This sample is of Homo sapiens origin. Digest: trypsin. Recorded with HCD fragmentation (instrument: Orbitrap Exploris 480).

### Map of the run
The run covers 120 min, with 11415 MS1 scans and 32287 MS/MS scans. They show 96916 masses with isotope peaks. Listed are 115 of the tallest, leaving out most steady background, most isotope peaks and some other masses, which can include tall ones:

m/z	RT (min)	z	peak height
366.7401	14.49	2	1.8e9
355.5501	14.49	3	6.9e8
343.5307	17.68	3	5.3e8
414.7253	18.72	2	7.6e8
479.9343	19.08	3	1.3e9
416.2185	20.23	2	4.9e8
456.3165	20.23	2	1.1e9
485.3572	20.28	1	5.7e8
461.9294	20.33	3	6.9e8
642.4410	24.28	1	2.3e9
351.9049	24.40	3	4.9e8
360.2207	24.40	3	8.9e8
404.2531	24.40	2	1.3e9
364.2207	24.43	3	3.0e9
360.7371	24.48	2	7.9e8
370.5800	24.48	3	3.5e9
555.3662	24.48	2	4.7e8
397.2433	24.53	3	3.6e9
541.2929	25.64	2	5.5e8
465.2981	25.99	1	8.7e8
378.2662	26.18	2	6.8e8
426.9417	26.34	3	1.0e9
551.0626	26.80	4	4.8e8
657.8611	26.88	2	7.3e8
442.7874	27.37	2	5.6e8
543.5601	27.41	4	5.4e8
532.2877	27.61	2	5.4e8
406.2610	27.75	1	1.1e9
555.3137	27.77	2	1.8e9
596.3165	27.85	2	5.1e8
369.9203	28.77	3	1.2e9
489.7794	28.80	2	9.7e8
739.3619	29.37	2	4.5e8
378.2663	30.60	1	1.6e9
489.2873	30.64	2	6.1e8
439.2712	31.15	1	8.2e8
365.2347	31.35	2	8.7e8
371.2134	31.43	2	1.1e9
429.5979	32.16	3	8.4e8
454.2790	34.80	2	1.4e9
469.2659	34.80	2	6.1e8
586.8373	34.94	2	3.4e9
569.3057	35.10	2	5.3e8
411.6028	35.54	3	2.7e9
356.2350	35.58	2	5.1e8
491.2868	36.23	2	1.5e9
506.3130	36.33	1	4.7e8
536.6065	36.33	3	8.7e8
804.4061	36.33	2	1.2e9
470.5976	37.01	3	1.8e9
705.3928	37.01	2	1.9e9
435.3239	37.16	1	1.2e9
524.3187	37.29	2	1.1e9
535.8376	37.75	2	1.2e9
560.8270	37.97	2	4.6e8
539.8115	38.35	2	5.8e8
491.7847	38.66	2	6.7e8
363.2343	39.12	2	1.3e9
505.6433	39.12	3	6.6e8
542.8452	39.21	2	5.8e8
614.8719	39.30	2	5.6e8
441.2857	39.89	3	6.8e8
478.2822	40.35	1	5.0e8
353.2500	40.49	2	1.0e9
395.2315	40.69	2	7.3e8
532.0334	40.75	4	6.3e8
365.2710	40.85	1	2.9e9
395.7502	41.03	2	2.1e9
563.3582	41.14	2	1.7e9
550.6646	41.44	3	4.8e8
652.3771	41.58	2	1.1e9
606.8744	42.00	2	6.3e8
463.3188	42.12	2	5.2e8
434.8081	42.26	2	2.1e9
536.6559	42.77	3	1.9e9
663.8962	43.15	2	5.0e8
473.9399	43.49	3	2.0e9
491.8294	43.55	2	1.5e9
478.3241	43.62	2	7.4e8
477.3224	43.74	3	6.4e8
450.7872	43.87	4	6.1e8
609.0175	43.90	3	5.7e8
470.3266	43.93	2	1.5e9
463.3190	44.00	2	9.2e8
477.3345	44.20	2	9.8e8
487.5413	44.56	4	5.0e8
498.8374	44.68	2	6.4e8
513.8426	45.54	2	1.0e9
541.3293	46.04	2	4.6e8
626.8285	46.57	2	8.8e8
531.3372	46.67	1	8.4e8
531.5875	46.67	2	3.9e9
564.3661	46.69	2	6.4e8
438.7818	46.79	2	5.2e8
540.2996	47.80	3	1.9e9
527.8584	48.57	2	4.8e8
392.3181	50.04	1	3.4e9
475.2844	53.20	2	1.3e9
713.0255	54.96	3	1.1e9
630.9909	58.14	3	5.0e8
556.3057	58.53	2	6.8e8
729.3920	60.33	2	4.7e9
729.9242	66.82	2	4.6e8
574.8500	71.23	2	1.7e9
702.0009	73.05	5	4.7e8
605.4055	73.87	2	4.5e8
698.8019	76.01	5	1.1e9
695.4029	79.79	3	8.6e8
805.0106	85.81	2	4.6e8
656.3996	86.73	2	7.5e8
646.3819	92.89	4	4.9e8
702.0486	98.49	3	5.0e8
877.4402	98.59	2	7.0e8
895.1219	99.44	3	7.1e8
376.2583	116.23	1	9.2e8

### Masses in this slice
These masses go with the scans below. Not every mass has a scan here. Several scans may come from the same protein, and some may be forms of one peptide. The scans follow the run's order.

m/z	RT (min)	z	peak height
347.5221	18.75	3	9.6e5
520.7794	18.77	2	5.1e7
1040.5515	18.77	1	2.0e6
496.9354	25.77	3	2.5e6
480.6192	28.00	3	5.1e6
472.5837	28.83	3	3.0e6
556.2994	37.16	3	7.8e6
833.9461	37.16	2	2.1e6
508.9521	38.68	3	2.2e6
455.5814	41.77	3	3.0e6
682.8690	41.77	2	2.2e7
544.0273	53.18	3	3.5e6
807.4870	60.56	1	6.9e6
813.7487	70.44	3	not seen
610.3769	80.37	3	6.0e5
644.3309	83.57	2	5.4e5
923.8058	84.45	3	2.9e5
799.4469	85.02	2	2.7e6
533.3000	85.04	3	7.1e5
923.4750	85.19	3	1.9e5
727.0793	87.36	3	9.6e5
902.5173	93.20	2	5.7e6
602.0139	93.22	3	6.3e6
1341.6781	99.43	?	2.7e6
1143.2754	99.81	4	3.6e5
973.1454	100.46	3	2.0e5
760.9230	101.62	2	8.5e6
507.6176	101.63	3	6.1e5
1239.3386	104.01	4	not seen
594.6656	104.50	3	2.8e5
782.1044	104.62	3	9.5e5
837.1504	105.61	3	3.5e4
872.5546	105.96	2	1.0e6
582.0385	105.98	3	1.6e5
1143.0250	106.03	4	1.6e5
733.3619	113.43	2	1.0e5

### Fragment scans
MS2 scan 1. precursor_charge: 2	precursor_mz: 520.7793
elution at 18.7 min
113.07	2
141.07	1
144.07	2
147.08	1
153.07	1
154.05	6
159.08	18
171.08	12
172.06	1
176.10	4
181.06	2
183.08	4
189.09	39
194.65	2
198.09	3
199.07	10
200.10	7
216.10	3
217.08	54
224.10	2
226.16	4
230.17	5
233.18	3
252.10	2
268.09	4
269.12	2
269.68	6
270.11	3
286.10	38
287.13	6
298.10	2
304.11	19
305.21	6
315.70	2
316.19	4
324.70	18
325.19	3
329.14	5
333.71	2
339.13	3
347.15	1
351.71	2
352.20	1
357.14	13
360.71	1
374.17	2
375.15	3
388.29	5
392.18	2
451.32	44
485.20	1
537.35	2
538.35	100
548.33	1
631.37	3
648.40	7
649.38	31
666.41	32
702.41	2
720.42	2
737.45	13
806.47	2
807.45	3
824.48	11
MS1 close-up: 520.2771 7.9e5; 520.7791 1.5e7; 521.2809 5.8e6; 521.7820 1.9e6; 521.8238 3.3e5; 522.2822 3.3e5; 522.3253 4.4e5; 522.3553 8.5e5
Peptide candidates:
* SESAQSK(tmtpro) - very strong, 99%
From: HLA class II histocompatibility antigen, DRB1 beta chain (HLA-DRB1, P01911) (or a close relative)
Assigned peaks:
141.07: internal SA-H2O
159.08: internal SA
189.09: a2
198.09: internal QS-H2O
199.07: b2-H2O
200.10: internal AQ
216.10: internal QS
217.08: b2
269.12: internal SAQ-H2O
286.10: b3-H2O
287.13: internal SAQ
304.11: b3
305.21: intact tag
347.15: a4
357.14: b4-H2O
360.71: y4-NH3 2+
374.17: internal SAQS
375.15: b4
451.32: y1
485.20: b5-H2O
538.35: y2
648.40: y3-H2O
649.38: y3-NH3
666.41: y3
720.42: y4-NH3
737.45: y4
806.47: y5-H2O
807.45: y5-NH3
824.48: y5

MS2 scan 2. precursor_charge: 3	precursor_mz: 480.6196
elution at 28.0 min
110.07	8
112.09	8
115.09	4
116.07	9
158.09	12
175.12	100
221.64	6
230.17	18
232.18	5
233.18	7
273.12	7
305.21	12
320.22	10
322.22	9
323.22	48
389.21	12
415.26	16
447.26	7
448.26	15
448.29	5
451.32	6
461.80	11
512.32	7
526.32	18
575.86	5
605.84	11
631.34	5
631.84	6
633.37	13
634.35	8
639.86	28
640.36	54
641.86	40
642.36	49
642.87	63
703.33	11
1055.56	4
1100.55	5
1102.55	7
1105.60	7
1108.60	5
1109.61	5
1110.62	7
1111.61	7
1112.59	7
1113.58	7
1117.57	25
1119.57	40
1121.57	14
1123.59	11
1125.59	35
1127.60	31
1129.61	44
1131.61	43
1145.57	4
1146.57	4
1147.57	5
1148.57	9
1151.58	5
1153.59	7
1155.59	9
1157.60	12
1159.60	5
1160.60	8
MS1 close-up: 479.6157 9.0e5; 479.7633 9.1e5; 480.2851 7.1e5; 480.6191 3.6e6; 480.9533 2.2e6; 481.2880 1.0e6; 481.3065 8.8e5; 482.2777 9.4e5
Peptide candidates:
* (tmtpro)-K(tmtpro)ANEVDR - very strong, 98%
From: Ribose-phosphate pyrophosphokinase 1 (PRPS1, P60891) (or a close relative)
Assigned peaks:
112.09: immonium R-NH3
158.09: y1-NH3
175.12: y1
273.12: y2-NH3
305.21: intact tag
389.21: y3
461.80: b3 2+
526.32: b4 2+
575.86: b5 2+
633.37: b6 2+
703.33: y6

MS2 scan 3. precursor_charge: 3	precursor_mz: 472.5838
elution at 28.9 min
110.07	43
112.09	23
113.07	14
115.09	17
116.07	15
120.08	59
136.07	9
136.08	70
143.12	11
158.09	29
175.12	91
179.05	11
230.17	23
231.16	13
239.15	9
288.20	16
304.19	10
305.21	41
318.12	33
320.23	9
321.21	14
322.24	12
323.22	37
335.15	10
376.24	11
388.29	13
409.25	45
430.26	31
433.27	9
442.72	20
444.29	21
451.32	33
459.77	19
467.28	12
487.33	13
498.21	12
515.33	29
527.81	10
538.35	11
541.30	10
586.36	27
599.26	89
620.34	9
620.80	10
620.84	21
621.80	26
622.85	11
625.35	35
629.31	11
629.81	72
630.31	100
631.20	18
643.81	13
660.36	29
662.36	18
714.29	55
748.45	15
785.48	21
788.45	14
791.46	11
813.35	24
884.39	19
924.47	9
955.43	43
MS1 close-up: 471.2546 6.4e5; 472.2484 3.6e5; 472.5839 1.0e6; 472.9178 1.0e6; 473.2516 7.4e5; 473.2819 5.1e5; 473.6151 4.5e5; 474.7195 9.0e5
Peptide candidates:
* (tmtpro)-RAAVDTYC(cam)R - very strong, 99%
From: HLA class II histocompatibility antigen, DRB1 beta chain (HLA-DRB1, P01911) (or a close relative)
Assigned peaks:
112.09: immonium R-NH3
136.08: immonium Y
158.09: y1-NH3
175.12: y1
231.16: b1 2+
305.21: intact tag
318.12: y2-NH3
335.15: y2
409.25: b5 2+
459.77: b6 2+
498.21: y3
515.33: b2-NH3
541.30: b7 2+
586.36: b3-NH3
599.26: y4
714.29: y5
813.35: y6
884.39: y7
955.43: y8

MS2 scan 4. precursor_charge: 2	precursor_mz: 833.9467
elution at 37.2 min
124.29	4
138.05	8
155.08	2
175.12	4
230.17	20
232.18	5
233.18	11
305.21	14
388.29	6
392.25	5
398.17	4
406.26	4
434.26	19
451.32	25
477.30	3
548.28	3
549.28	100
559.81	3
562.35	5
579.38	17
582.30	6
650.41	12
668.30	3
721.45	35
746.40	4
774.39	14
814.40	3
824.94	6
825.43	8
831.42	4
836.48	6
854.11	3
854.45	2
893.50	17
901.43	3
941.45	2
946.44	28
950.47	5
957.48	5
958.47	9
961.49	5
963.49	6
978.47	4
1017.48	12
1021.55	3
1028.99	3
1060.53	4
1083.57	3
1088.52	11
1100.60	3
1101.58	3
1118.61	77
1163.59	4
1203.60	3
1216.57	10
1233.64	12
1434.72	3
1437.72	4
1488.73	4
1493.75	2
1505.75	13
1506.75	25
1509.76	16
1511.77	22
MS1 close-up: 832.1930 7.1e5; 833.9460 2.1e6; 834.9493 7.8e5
Peptide candidates:
* (tmtpro)-EDPQGDAAQK(tmtpro) - very strong, 99%
From: Alpha-1-antitrypsin (SERPINA1, P01009)
Assigned peaks:
305.21: intact tag
398.17: internal DPQG
406.26: a1
434.26: b1
451.32: y1
549.28: b2
559.81: y8 2+
562.35: y2-NH3
579.38: y2
650.41: y3
721.45: y4
746.40: a4
774.39: b4
824.94: p-H2O 2+
825.43: p-NH3 2+
831.42: b5
836.48: y5
893.50: y6
946.44: b6
1017.48: b7
1021.55: y7
1088.52: b8
1100.60: y8-H2O
1101.58: y8-NH3
1118.61: y8
1216.57: b9
1233.64: y9

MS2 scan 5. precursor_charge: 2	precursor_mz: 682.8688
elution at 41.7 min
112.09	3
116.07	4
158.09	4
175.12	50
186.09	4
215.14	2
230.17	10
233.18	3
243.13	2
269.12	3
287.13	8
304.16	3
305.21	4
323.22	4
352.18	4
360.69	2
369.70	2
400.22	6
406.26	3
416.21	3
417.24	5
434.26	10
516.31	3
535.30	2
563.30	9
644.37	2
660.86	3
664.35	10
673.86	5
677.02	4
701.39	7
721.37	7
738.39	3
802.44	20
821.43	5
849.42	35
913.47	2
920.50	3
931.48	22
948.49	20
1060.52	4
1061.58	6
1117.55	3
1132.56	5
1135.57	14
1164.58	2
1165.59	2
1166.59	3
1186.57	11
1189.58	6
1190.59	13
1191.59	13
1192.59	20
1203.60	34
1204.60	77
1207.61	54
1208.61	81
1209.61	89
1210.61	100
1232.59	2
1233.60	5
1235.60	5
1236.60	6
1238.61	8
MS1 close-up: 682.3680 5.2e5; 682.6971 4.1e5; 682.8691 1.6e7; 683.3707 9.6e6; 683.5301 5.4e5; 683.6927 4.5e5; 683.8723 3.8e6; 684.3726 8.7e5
Peptide candidates:
* (tmtpro)-EETGQVLER - very strong, 99%
From: Cell surface glycoprotein MUC18 (MCAM, P43121)
Assigned peaks:
112.09: immonium R-NH3
158.09: y1-NH3
175.12: y1
287.13: y2-NH3
304.16: y2
305.21: intact tag
400.22: y3-NH3
406.26: a1
417.24: y3
434.26: b1
516.31: y4
535.30: a2
563.30: b2
644.37: y5
664.35: b3
673.86: p-H2O 2+
701.39: y6
721.37: b4
802.44: y7
821.43: a5
849.42: b5
913.47: y8-H2O
920.50: a6
931.48: y8
948.49: b6
1061.58: b7

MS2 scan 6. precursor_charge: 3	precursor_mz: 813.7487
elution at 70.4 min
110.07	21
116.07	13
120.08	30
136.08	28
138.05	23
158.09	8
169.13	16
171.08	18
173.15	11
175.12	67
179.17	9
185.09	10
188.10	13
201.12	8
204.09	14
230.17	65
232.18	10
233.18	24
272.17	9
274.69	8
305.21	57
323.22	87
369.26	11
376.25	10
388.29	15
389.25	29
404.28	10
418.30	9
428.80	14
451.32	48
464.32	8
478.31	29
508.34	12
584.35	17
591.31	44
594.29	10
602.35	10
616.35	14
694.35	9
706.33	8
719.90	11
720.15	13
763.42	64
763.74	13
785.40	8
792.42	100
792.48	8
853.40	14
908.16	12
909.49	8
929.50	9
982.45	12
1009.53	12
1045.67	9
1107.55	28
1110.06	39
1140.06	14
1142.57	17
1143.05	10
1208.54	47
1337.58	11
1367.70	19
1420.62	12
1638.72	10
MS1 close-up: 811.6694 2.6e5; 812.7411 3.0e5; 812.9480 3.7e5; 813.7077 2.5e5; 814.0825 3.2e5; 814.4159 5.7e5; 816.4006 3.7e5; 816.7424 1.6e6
Peptide candidates:
* (tmtpro)-K(tmtpro)FAM(ox)EPEEFDSDTLR - very strong, 99%
From: Protein disulfide-isomerase A4 (PDIA4, P13667)
Assigned peaks:
120.08: immonium F
158.09: y1-NH3
175.12: y1
305.21: intact tag
369.26: b1 2+
389.25: y3
478.31: b3 2+
591.31: y5
616.35: b5 2+
706.33: y6
792.42: p-CH4SO 3+
853.40: y7
982.45: y8
1208.54: y10
1337.58: y11
1420.62: y12-CH4SO
1638.72: y14-CH4SO

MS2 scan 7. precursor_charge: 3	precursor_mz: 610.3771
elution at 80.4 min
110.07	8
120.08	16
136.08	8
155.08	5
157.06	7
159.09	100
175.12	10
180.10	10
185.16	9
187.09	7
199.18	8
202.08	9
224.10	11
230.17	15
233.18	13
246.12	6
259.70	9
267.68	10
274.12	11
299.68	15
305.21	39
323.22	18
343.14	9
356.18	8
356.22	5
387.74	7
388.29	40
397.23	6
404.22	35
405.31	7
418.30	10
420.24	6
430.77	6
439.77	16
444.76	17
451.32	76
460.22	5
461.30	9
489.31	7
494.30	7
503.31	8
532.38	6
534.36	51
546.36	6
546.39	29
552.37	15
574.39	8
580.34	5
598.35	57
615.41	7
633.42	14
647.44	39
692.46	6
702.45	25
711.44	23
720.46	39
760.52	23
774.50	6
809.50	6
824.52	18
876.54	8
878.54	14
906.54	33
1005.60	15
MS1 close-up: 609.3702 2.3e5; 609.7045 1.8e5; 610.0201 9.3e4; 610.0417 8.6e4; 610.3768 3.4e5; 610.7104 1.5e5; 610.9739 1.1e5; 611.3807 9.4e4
Peptide candidates:
* K(tmtpro)LSSWVLLM(ox)K(tmtpro) - strong, 95%
From: Alpha-1-antitrypsin (SERPINA1, P01009)
Assigned peaks:
159.09: immonium W
246.12: internal SW-CO
267.68: y2-CH4SO 2+
274.12: internal SW
299.68: y2 2+
305.21: intact tag
356.22: y3 2+
405.31: a1
444.76: b5-H2O 2+
451.32: y1
460.22: internal SSWV
494.30: b6-H2O 2+
503.31: b6 2+
534.36: y2-CH4SO
546.39: b2
580.34: y2-H2O
598.35: y2
615.41: b3-H2O
633.42: b3
647.44: y3-CH4SO
692.46: a4
702.45: b4-H2O
711.44: y3
720.46: b4
760.52: y4-CH4SO
824.52: y4
878.54: a5
906.54: b5
1005.60: b6

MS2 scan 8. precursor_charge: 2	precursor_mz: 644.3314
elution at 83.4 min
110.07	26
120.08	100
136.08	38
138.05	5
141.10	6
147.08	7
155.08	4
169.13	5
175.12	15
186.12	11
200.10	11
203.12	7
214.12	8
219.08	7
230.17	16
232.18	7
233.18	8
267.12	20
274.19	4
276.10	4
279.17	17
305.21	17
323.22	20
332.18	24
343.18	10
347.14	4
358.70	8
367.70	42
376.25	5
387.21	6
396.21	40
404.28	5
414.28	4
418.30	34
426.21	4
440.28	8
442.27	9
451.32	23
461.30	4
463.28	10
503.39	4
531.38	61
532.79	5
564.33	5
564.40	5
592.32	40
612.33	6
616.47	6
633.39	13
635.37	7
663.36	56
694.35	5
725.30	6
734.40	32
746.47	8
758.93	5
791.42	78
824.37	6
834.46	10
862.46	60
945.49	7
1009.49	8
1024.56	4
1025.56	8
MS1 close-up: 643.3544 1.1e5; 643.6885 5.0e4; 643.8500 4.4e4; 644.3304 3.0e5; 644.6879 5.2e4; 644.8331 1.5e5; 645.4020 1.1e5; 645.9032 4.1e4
Peptide candidates:
* (tmtpro)-GTEAAGAM(ox)FL - very strong, 99%
From: Alpha-1-antitrypsin (SERPINA1, P01009)
Assigned peaks:
120.08: immonium F
200.10: internal AAG
276.10: internal GAM(ox)
279.17: y2
305.21: intact tag
347.14: internal AGAM(ox)
426.21: y3
463.28: b2
564.33: a3
592.32: b3
612.33: p-CH4SO 2+
635.37: a4
663.36: b4
734.40: b5
791.42: b6
834.46: a7
862.46: b7
945.49: b8-CH4SO
1009.49: b8

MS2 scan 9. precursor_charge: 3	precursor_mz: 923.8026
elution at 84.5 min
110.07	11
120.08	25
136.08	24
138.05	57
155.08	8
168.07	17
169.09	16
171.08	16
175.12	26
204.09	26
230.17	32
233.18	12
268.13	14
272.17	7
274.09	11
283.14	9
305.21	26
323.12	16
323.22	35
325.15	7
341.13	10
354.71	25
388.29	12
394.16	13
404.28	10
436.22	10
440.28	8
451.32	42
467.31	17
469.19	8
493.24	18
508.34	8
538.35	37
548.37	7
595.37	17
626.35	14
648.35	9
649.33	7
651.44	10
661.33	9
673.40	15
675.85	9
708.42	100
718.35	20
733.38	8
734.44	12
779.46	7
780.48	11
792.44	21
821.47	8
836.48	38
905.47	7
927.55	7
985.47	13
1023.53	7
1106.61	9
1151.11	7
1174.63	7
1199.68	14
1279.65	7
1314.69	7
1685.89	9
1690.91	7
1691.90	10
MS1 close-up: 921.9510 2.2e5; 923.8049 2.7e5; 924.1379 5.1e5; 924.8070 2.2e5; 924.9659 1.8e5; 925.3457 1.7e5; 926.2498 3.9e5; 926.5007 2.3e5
Peptide candidates:
* (tmtpro)-QTTVSN(deam)SQQAYQ(deam)EAFEISK(tmtpro) - moderate, 80%
* (tmtpro)-QTTVSN(deam)SQQAYQEAFEISK(tmtpro) selected as M+1 - very weak, 10%
The 1 Da shift has two readings: isotope or deamidation.
From: 14-3-3 protein beta/alpha (YWHAB, P31946)
Assigned peaks under the best match:
120.08: immonium F
136.08: immonium Y
305.21: intact tag
451.32: y1
538.35: y2
651.44: y3
734.44: b4
780.48: y4
821.47: b5
927.55: y5
1023.53: b7
1279.65: b9

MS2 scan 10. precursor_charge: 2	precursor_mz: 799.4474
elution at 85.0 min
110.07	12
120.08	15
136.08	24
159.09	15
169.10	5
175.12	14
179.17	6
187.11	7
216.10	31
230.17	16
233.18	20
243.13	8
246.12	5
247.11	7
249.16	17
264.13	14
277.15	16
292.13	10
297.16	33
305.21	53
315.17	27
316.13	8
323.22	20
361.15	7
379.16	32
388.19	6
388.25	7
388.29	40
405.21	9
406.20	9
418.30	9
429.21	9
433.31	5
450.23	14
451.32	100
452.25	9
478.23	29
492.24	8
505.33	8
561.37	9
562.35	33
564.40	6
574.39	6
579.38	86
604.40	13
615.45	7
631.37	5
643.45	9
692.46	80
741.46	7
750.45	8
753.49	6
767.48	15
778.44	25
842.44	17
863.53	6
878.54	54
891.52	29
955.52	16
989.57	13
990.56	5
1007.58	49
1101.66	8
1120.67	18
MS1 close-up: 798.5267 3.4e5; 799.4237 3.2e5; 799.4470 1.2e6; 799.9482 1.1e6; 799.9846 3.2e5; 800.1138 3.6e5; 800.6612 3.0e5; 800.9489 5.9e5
Peptide candidates:
* VSQYIEWLQK(tmtpro) - very strong, 99%
From: Coagulation factor VII (F7, P08709)
Assigned peaks:
136.08: immonium Y
159.09: immonium W
169.10: b2-H2O
187.11: b2
216.10: internal SQ
243.13: internal IE
249.16: internal YI-CO
264.13: internal QY-CO
277.15: internal YI
292.13: internal QY
297.16: b3-H2O
305.21: intact tag
315.17: b3
316.13: internal EW
361.15: internal SQY-H2O
379.16: internal SQY
388.19: internal YIE-H2O
405.21: internal QYI
406.20: internal YIE
429.21: internal IEW
433.31: y1-H2O
450.23: a4
451.32: y1
478.23: b4
492.24: internal SQYI
561.37: y2-H2O
562.35: y2-NH3
579.38: y2
692.46: y3
878.54: y4
989.57: y5-H2O
990.56: y5-NH3
1007.58: y5
1120.67: y6

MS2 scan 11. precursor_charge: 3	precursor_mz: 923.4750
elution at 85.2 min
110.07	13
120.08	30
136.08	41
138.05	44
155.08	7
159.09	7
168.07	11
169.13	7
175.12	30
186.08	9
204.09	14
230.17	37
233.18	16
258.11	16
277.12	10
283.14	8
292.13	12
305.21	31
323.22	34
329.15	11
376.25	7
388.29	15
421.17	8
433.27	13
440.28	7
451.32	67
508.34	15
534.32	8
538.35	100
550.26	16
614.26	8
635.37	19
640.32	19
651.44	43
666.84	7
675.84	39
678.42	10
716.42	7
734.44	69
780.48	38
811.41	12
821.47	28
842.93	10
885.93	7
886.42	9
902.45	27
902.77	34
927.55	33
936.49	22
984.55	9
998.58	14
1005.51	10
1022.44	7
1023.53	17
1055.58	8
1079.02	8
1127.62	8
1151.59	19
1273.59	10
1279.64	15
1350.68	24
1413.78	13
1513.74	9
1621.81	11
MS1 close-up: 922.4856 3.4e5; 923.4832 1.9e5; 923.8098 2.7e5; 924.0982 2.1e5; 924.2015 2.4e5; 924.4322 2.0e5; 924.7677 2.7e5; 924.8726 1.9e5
Peptide candidates:
* (tmtpro)-QTTVSN(deam)SQQAYQEAFEISK(tmtpro) - very strong, 99%
From: 14-3-3 protein beta/alpha (YWHAB, P31946)
Assigned peaks:
120.08: immonium F
136.08: immonium Y
258.11: internal QE
277.12: internal FE
292.13: internal YQ
305.21: intact tag
329.15: internal QEA
421.17: internal YQE
433.27: b1
451.32: y1
534.32: b2
538.35: y2
635.37: b3
651.44: y3
716.42: b4-H2O
734.44: b4
780.48: y4
821.47: b5
927.55: y5
936.49: b6
998.58: y6
1005.51: b7-H2O
1023.53: b7
1127.62: y7
1151.59: b8
1279.64: b9
1350.68: b10
1513.74: b11

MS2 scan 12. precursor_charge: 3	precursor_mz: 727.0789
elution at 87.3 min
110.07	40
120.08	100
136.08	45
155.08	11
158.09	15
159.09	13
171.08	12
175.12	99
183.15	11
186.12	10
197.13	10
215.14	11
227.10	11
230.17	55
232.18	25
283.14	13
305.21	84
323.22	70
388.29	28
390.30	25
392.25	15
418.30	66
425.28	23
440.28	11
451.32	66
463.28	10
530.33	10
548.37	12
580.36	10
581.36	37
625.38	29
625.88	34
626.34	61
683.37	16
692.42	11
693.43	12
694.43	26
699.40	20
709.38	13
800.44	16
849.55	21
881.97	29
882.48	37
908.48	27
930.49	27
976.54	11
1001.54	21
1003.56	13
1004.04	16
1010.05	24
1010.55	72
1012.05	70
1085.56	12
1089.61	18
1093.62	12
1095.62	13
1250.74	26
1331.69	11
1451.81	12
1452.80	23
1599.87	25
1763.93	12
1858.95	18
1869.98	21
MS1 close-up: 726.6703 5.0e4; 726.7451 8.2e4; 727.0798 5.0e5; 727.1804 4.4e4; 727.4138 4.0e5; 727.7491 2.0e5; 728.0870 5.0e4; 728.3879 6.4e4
Peptide candidates:
* (tmtpro)-LYFSDATLDK(tmtpro)IER - very strong, 99%
From: Prolow-density lipoprotein receptor-related protein 1 (LRP1, Q07954)
Assigned peaks:
120.08: immonium F
136.08: immonium Y
158.09: y1-NH3
175.12: y1
305.21: intact tag
390.30: a1
418.30: b1
425.28: y4 2+
530.33: y6-H2O 2+
581.36: b2
625.38: y8 2+
625.88: y8 2+ M+1
849.55: y4
930.49: b5
1451.81: y10

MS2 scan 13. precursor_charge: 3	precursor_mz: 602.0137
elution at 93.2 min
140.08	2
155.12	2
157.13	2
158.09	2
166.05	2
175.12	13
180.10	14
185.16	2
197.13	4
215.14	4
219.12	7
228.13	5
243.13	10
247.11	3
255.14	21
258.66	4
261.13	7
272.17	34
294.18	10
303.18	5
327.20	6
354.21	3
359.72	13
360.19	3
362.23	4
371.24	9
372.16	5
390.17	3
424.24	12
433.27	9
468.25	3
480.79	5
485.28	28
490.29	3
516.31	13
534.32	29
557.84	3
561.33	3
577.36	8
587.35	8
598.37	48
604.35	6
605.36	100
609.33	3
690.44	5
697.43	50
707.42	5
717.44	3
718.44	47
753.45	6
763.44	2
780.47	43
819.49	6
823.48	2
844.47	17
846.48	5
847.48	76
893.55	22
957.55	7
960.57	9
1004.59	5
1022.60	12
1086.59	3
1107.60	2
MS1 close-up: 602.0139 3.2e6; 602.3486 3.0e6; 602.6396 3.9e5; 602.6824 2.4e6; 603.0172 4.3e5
Peptide candidates:
* (tmtpro)-GATALELM(ox)VLNVPR - very strong, 99%
From: Coagulation factor VII (F7, P08709)
Assigned peaks:
158.09: y1-NH3
175.12: y1
197.13: internal VP
215.14: internal LE-CO
219.12: internal M(ox)V-CO
228.13: internal LN
243.13: internal LE
247.11: internal M(ox)V
255.14: y2-NH3
261.13: internal LM(ox)
272.17: y2
327.20: internal VLN
354.21: y3-NH3
360.19: internal LM(ox)V
362.23: b1
371.24: y3
372.16: internal ELM(ox)-H2O
390.17: internal ELM(ox)
424.24: y11 3+
433.27: b2
468.25: y4-NH3
485.28: y4
516.31: b3-H2O
534.32: b3
577.36: a4
587.35: b4-H2O
598.37: y5
605.36: b4
690.44: a5
697.43: y6
718.44: b5
780.47: y7-CH4SO
819.49: a6
844.47: y7
847.48: b6
893.55: y8-CH4SO
957.55: y8
960.57: b7
1022.60: y9-CH4SO
1086.59: y9
1107.60: b8

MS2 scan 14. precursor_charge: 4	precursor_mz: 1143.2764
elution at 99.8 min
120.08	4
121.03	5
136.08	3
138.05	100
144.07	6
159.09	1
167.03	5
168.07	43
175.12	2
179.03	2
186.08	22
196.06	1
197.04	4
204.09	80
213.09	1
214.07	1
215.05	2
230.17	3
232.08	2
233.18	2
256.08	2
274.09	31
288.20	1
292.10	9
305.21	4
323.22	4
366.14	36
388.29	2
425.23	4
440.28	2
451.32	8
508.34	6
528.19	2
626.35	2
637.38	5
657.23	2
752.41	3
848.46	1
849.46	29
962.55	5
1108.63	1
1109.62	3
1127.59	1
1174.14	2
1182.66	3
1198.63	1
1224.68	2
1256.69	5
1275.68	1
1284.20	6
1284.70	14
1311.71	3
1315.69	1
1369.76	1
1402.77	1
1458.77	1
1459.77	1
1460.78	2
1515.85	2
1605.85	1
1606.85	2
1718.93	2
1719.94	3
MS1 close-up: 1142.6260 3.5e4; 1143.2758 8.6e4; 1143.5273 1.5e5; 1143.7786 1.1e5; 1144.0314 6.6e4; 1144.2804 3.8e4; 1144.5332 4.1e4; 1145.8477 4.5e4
Peptide candidates:
* (tmtpro)-YLGN(HexNAc4Hex5NeuAc2)ATAIFFLPDEGK(tmtpro) selected as M+1 - strong, 90%
From: Alpha-1-antitrypsin (SERPINA1, P01009)
Assigned peaks:
120.08: immonium F
136.08: immonium Y
138.05: ox HexNAc fragment
144.07: ox HexNAc fragment
168.07: ox HexNAc-2H2O
186.08: ox HexNAc-H2O
204.09: ox HexNAc
213.09: internal PD
274.09: ox NeuAc-H2O
292.10: ox NeuAc
305.21: intact tag
366.14: ox HexHexNAc
425.23: y5 2+
440.28: a1
451.32: y1
508.34: y2
528.19: ox Hex2HexNAc
637.38: y3
657.23: ox HexHexNAcNeuAc
752.41: y4
849.46: y5
962.55: y6
1108.63: b8
1109.62: y7
1182.66: Y0 2+
1256.69: y8
1284.20: Y1 2+
1284.70: Y1 2+ M+1
1369.76: y9
1402.77: b10
1515.85: b11

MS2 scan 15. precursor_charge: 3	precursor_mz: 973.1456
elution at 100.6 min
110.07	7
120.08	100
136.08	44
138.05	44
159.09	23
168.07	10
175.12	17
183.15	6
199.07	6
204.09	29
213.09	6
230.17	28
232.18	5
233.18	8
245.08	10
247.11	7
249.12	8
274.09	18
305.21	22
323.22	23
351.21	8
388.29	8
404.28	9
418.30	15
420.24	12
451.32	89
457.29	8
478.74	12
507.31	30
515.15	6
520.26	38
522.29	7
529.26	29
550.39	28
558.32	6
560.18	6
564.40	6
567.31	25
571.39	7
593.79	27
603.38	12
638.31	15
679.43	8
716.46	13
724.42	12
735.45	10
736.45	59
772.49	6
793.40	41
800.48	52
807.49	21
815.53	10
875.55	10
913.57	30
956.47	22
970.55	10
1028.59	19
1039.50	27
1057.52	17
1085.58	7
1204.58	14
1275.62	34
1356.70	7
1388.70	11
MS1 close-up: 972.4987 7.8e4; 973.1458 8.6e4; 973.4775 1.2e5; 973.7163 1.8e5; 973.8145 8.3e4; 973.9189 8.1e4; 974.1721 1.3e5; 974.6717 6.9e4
Peptide candidates:
* (tmtpro)-DFPEYTFAIADEEDYAGEVK(tmtpro) - very strong, 99%
From: Protein disulfide-isomerase A4 (PDIA4, P13667)
Assigned peaks:
120.08: immonium F
136.08: immonium Y
245.08: internal DE
249.12: internal TF
305.21: intact tag
420.24: b1
451.32: y1
550.39: y2
567.31: b2
679.43: y3
736.45: y4
793.40: b4
807.49: y5
956.47: b5
970.55: y6
1039.50: b6-H2O
1057.52: b6
1085.58: y7
1204.58: b7
1275.62: b8
1388.70: b9

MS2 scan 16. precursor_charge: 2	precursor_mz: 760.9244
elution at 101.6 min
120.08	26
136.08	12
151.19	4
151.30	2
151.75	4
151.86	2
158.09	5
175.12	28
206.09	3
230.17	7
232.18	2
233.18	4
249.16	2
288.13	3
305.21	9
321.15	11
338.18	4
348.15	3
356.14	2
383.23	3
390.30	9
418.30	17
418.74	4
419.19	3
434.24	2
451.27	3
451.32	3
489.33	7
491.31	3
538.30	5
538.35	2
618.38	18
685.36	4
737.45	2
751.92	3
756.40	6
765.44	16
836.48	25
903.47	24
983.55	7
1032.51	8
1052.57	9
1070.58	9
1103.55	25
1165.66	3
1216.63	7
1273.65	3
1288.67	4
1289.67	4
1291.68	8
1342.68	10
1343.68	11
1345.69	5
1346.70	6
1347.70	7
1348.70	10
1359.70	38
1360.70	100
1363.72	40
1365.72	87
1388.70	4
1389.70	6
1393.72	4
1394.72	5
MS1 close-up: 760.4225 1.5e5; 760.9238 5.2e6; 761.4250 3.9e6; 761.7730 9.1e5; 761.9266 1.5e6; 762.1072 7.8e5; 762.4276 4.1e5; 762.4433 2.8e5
Peptide candidates:
* (tmtpro)-LAEFAFSLYR - very strong, 99%
From: Alpha-1-antitrypsin (SERPINA1, P01009)
Assigned peaks:
120.08: immonium F
136.08: immonium Y
158.09: y1-NH3
175.12: y1
305.21: intact tag
321.15: y2-NH3
338.18: y2
348.15: internal AEF
390.30: a1
418.30: b1
419.19: internal AEFA
434.24: y3-NH3
451.27: y3
489.33: b2
538.30: y4
618.38: b3
685.36: y5
737.45: a4
751.92: p-H2O 2+
756.40: y6
765.44: b4
836.48: b5
903.47: y7
983.55: b6
1032.51: y8
1052.57: b7-H2O
1070.58: b7
1103.55: y9
1165.66: b8-H2O

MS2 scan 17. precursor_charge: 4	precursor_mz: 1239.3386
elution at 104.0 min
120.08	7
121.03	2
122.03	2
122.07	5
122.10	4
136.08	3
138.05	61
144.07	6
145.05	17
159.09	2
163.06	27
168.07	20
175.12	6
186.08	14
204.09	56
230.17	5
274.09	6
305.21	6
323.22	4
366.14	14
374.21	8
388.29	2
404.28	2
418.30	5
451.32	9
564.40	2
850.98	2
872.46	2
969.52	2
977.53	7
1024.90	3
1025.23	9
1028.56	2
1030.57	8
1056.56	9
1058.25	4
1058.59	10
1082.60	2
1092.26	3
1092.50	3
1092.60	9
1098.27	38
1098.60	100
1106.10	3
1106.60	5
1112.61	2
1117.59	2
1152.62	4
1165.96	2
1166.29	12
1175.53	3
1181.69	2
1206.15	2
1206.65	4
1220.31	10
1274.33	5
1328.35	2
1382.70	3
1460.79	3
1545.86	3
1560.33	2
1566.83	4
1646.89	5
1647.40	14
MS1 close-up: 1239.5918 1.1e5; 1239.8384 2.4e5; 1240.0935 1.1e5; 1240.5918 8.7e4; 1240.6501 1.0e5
Peptide candidates:
* (tmtpro)-LNFSLVGTPLSAFGNLRPVLAEDAQR with an N-glycan of about 1865 Da, composition not settled - strong, 90%
From: Integrin alpha-M (ITGAM, P11215)
Assigned peaks:
120.08: immonium F
138.05: ox HexNAc fragment
144.07: ox HexNAc fragment
168.07: ox HexNAc-2H2O
175.12: y1
186.08: ox HexNAc-H2O
204.09: ox HexNAc
305.21: intact tag
366.14: ox HexHexNAc
374.21: y3
418.30: b1
872.46: y16 2+
977.53: y18 2+
1030.57: Y0 3+
1056.56: y20 2+
1098.27: Y1 3+
1098.60: Y1 3+ M+1
1106.10: y21 2+
1106.60: y21 2+ M+1
1165.96: Y2 3+
1206.15: y23 2+
1206.65: y23 2+ M+1
1646.89: Y1 2+
1647.40: Y1 2+ M+1

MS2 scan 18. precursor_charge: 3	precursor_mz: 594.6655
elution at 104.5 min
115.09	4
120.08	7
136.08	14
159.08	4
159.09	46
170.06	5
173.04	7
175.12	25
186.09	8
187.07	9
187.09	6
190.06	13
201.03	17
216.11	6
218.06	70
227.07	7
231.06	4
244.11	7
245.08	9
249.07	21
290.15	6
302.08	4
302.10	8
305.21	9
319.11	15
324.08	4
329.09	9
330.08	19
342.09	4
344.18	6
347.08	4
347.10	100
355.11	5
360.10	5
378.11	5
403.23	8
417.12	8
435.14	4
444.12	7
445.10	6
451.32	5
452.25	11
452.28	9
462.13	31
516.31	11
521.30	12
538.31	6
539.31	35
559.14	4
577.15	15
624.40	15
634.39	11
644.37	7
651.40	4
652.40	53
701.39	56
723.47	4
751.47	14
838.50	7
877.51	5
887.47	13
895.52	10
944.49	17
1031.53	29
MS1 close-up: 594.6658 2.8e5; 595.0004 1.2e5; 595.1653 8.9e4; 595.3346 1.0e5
Peptide candidates:
* (tmtpro)-FSLVSGWGQLLDR - very strong, 99%
From: Coagulation factor VII (F7, P08709)
Assigned peaks:
120.08: immonium F
159.09: immonium W
175.12: y1
186.09: internal GQ
216.11: internal GW-CO
244.11: internal GW
290.15: y2
305.21: intact tag
403.23: y3
452.28: b1
516.31: y4
521.30: b2-H2O
539.31: b2
624.40: a3
634.39: b3-H2O
644.37: y5
652.40: b3
701.39: y6
723.47: a4
751.47: b4
838.50: b5
877.51: b6-H2O
887.47: y7
895.52: b6
944.49: y8
1031.53: y9

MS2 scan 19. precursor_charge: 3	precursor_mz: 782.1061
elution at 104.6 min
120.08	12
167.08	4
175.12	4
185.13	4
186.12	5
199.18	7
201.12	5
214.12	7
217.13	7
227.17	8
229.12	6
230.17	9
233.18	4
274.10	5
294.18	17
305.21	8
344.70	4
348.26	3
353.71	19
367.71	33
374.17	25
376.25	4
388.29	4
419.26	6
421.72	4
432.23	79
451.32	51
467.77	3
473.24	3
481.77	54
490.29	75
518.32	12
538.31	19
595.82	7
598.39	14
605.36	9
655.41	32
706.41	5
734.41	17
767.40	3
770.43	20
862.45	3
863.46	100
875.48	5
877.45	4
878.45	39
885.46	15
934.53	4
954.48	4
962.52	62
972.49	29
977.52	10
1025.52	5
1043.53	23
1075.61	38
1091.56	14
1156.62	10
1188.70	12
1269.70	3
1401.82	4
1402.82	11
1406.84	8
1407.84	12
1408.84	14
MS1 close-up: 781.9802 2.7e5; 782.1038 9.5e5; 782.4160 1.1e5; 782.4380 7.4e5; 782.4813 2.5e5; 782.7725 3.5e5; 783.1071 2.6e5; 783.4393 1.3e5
Peptide candidates:
* (tmtpro)-GQPFEVLIIASDDGFK(tmtpro) - very strong, 99%
From: Galectin-7 (LGALS7, P47929)
Assigned peaks:
120.08: immonium F
185.13: internal IA
199.18: internal LI-CO
201.12: internal EV-CO
227.17: internal LI
229.12: internal EV
274.10: internal ASD
305.21: intact tag
374.17: internal PFE
451.32: y1
473.24: internal PFEV
490.29: b2
598.39: y2
655.41: y3
734.41: b4
770.43: y4
863.46: b5
885.46: y5
934.53: a6
954.48: y6-H2O
962.52: b6
972.49: y6
1025.52: y7-H2O
1043.53: y7
1075.61: b7
1156.62: y8
1188.70: b8
1269.70: y9

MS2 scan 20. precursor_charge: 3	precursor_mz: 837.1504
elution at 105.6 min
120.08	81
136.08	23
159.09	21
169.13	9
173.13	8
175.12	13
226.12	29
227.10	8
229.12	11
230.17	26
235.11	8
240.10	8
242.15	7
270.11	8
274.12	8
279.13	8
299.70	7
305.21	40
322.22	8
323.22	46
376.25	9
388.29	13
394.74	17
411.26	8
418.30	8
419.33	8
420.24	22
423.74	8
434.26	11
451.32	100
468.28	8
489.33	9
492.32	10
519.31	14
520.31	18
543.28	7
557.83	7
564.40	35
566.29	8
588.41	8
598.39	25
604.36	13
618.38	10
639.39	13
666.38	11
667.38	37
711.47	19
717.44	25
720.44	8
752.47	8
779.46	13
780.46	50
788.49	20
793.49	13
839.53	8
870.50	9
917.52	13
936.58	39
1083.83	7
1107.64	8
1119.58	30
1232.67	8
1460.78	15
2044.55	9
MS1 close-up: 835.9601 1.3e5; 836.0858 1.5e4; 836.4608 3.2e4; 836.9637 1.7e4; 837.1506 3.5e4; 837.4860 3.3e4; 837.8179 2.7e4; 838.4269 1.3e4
Peptide candidates:
* (tmtpro)-ELGLAESDIIDIPQLFK(tmtpro) - very strong, 99%
From: Protein-arginine deiminase type-4 (PADI4, Q9UM07)
Assigned peaks:
120.08: immonium F
242.15: internal GLA
299.70: y2 2+
305.21: intact tag
434.26: b1
451.32: y1
598.39: y2
604.36: b3
639.39: y8 2+
711.47: y3
717.44: b4
788.49: b5
839.53: y4
917.52: b6
936.58: y5
1119.58: b8
1232.67: b9
1460.78: b11

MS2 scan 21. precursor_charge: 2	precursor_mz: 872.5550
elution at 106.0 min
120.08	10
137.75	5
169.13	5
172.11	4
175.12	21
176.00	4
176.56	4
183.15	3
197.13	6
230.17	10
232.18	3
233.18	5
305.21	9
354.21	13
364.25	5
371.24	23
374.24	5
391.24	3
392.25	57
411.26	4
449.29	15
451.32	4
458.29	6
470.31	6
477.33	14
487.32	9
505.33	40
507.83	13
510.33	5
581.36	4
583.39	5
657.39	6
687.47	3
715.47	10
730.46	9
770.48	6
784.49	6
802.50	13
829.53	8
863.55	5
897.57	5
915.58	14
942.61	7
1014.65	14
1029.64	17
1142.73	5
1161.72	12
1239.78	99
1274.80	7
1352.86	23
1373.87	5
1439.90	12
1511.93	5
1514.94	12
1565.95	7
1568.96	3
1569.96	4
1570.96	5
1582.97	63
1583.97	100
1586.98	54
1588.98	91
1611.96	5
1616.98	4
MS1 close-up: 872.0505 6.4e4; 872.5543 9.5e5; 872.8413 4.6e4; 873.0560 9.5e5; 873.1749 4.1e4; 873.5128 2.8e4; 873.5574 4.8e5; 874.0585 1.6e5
Peptide candidates:
* (tmtpro)-SLPISLVFLVPVR - very strong, 99%
From: Integrin alpha-M (ITGAM, P11215)
Assigned peaks:
120.08: immonium F
169.13: internal VP-CO
175.12: y1
197.13: internal VP
305.21: intact tag
354.21: y3-NH3
364.25: a1
371.24: y3
392.25: b1
411.26: internal LPIS
470.31: y4
477.33: a2
487.32: b2-H2O
505.33: b2
510.33: internal PISLV
583.39: y5
657.39: internal PISLVF
687.47: a4
715.47: b4
730.46: y6
784.49: b5-H2O
802.50: b5
829.53: y7
863.55: p-H2O 2+
897.57: b6-H2O
915.58: b6
942.61: y8
1014.65: b7
1029.64: y9
1142.73: y10
1161.72: b8
1239.78: y11
1274.80: b9
1352.86: y12
1373.87: b10

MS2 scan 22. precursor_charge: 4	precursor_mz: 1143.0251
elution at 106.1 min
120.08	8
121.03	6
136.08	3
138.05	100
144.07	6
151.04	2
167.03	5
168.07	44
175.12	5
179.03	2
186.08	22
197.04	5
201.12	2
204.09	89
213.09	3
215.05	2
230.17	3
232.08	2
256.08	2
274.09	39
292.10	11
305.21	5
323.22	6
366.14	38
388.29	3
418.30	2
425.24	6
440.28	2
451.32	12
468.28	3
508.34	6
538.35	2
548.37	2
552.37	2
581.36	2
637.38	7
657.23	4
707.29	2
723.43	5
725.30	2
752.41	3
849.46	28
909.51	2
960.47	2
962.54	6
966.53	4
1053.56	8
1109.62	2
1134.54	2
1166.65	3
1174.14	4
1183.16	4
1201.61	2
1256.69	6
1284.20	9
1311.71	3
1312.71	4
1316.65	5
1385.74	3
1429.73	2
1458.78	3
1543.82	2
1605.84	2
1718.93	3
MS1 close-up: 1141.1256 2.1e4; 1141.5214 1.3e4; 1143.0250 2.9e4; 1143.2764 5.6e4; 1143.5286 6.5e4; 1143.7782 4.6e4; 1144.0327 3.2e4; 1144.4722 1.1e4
Peptide candidates: unidentified

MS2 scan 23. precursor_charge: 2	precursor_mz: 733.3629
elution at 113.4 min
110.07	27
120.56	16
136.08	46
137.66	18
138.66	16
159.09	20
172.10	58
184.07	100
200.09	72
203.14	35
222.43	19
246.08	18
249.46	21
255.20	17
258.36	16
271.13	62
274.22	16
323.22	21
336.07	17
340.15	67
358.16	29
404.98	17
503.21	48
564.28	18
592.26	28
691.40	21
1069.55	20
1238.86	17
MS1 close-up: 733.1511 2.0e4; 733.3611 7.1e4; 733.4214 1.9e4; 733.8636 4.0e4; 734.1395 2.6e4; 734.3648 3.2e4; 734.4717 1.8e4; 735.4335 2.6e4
Peptide candidates: not identified

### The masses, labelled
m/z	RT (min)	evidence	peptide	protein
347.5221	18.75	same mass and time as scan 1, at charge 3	SESAQSK(tmtpro)	HLA-DRB1 (or a close relative)
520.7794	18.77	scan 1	SESAQSK(tmtpro)	HLA-DRB1 (or a close relative)
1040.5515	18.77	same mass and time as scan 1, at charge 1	SESAQSK(tmtpro)	HLA-DRB1 (or a close relative)
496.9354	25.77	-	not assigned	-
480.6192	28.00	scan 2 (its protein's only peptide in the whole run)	(tmtpro)-K(tmtpro)ANEVDR	PRPS1 (or a close relative) (rests on one peptide)
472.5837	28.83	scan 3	(tmtpro)-RAAVDTYC(cam)R	HLA-DRB1 (or a close relative)
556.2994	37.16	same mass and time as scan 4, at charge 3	(tmtpro)-EDPQGDAAQK(tmtpro)	SERPINA1
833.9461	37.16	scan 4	(tmtpro)-EDPQGDAAQK(tmtpro)	SERPINA1
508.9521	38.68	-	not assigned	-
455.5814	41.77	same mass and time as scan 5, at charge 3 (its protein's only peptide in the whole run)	(tmtpro)-EETGQVLER	MCAM (rests on one peptide)
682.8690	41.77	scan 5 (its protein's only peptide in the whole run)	(tmtpro)-EETGQVLER	MCAM (rests on one peptide)
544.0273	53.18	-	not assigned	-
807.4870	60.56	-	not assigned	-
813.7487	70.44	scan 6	(tmtpro)-K(tmtpro)FAM(ox)EPEEFDSDTLR	PDIA4
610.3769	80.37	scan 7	K(tmtpro)LSSWVLLM(ox)K(tmtpro)	SERPINA1
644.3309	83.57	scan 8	(tmtpro)-GTEAAGAM(ox)FL	SERPINA1
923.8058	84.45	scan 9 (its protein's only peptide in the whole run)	(tmtpro)-QTTVSN(deam)SQQAYQ(deam)EAFEISK(tmtpro) (uncertain)	YWHAB (rests on one peptide)
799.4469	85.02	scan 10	VSQYIEWLQK(tmtpro)	F7
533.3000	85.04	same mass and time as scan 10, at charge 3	VSQYIEWLQK(tmtpro)	F7
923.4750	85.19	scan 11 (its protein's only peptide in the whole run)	(tmtpro)-QTTVSN(deam)SQQAYQEAFEISK(tmtpro)	YWHAB (rests on one peptide)
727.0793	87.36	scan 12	(tmtpro)-LYFSDATLDK(tmtpro)IER	LRP1
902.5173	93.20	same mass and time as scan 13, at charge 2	(tmtpro)-GATALELM(ox)VLNVPR	F7
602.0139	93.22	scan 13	(tmtpro)-GATALELM(ox)VLNVPR	F7
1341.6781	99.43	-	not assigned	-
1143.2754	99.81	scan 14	(tmtpro)-YLGN(HexNAc4Hex5NeuAc2)ATAIFFLPDEGK(tmtpro) selected as M+1	SERPINA1
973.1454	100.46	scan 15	(tmtpro)-DFPEYTFAIADEEDYAGEVK(tmtpro)	PDIA4
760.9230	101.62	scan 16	(tmtpro)-LAEFAFSLYR	SERPINA1
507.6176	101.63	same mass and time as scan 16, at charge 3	(tmtpro)-LAEFAFSLYR	SERPINA1
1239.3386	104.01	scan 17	(tmtpro)-LNFSLVGTPLSAFGNLRPVLAEDAQR, glycosylated (about 1865 Da of glycan, composition uncertain)	ITGAM
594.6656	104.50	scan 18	(tmtpro)-FSLVSGWGQLLDR	F7
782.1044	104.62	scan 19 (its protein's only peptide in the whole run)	(tmtpro)-GQPFEVLIIASDDGFK(tmtpro)	LGALS7 (rests on one peptide)
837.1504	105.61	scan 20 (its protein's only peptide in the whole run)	(tmtpro)-ELGLAESDIIDIPQLFK(tmtpro)	PADI4 (rests on one peptide)
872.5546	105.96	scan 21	(tmtpro)-SLPISLVFLVPVR	ITGAM
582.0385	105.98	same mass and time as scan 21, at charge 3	(tmtpro)-SLPISLVFLVPVR	ITGAM
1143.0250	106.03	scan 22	not assigned	-
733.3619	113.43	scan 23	not assigned	-

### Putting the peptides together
- Scans 1 and 3: 2 peptides of HLA class II histocompatibility antigen, DRB1 beta chain (HLA-DRB1, P01911). These scans cover residues 101-109 and 221-227 of its 266 residues. Each could also come from a close relative.
- Scans 4, 7, 8, 14 and 16: 5 peptides of Alpha-1-antitrypsin (SERPINA1, P01009). These scans cover residues 25-34, 54-63, 258-283 and 368-377 of its 418 residues.
- Scans 6 and 15: 2 peptides of Protein disulfide-isomerase A4 (PDIA4, P13667). These scans cover residues 444-463 and 485-499 of its 645 residues.
- Scans 10, 13 and 18: 3 peptides of Coagulation factor VII (F7, P08709). These scans cover residues 338-364 and 440-449 of its 466 residues.
- Scans 17 and 21: 2 peptides of Integrin alpha-M (ITGAM, P11215). These scans cover residues 733-758 and 964-976 of its 1152 residues.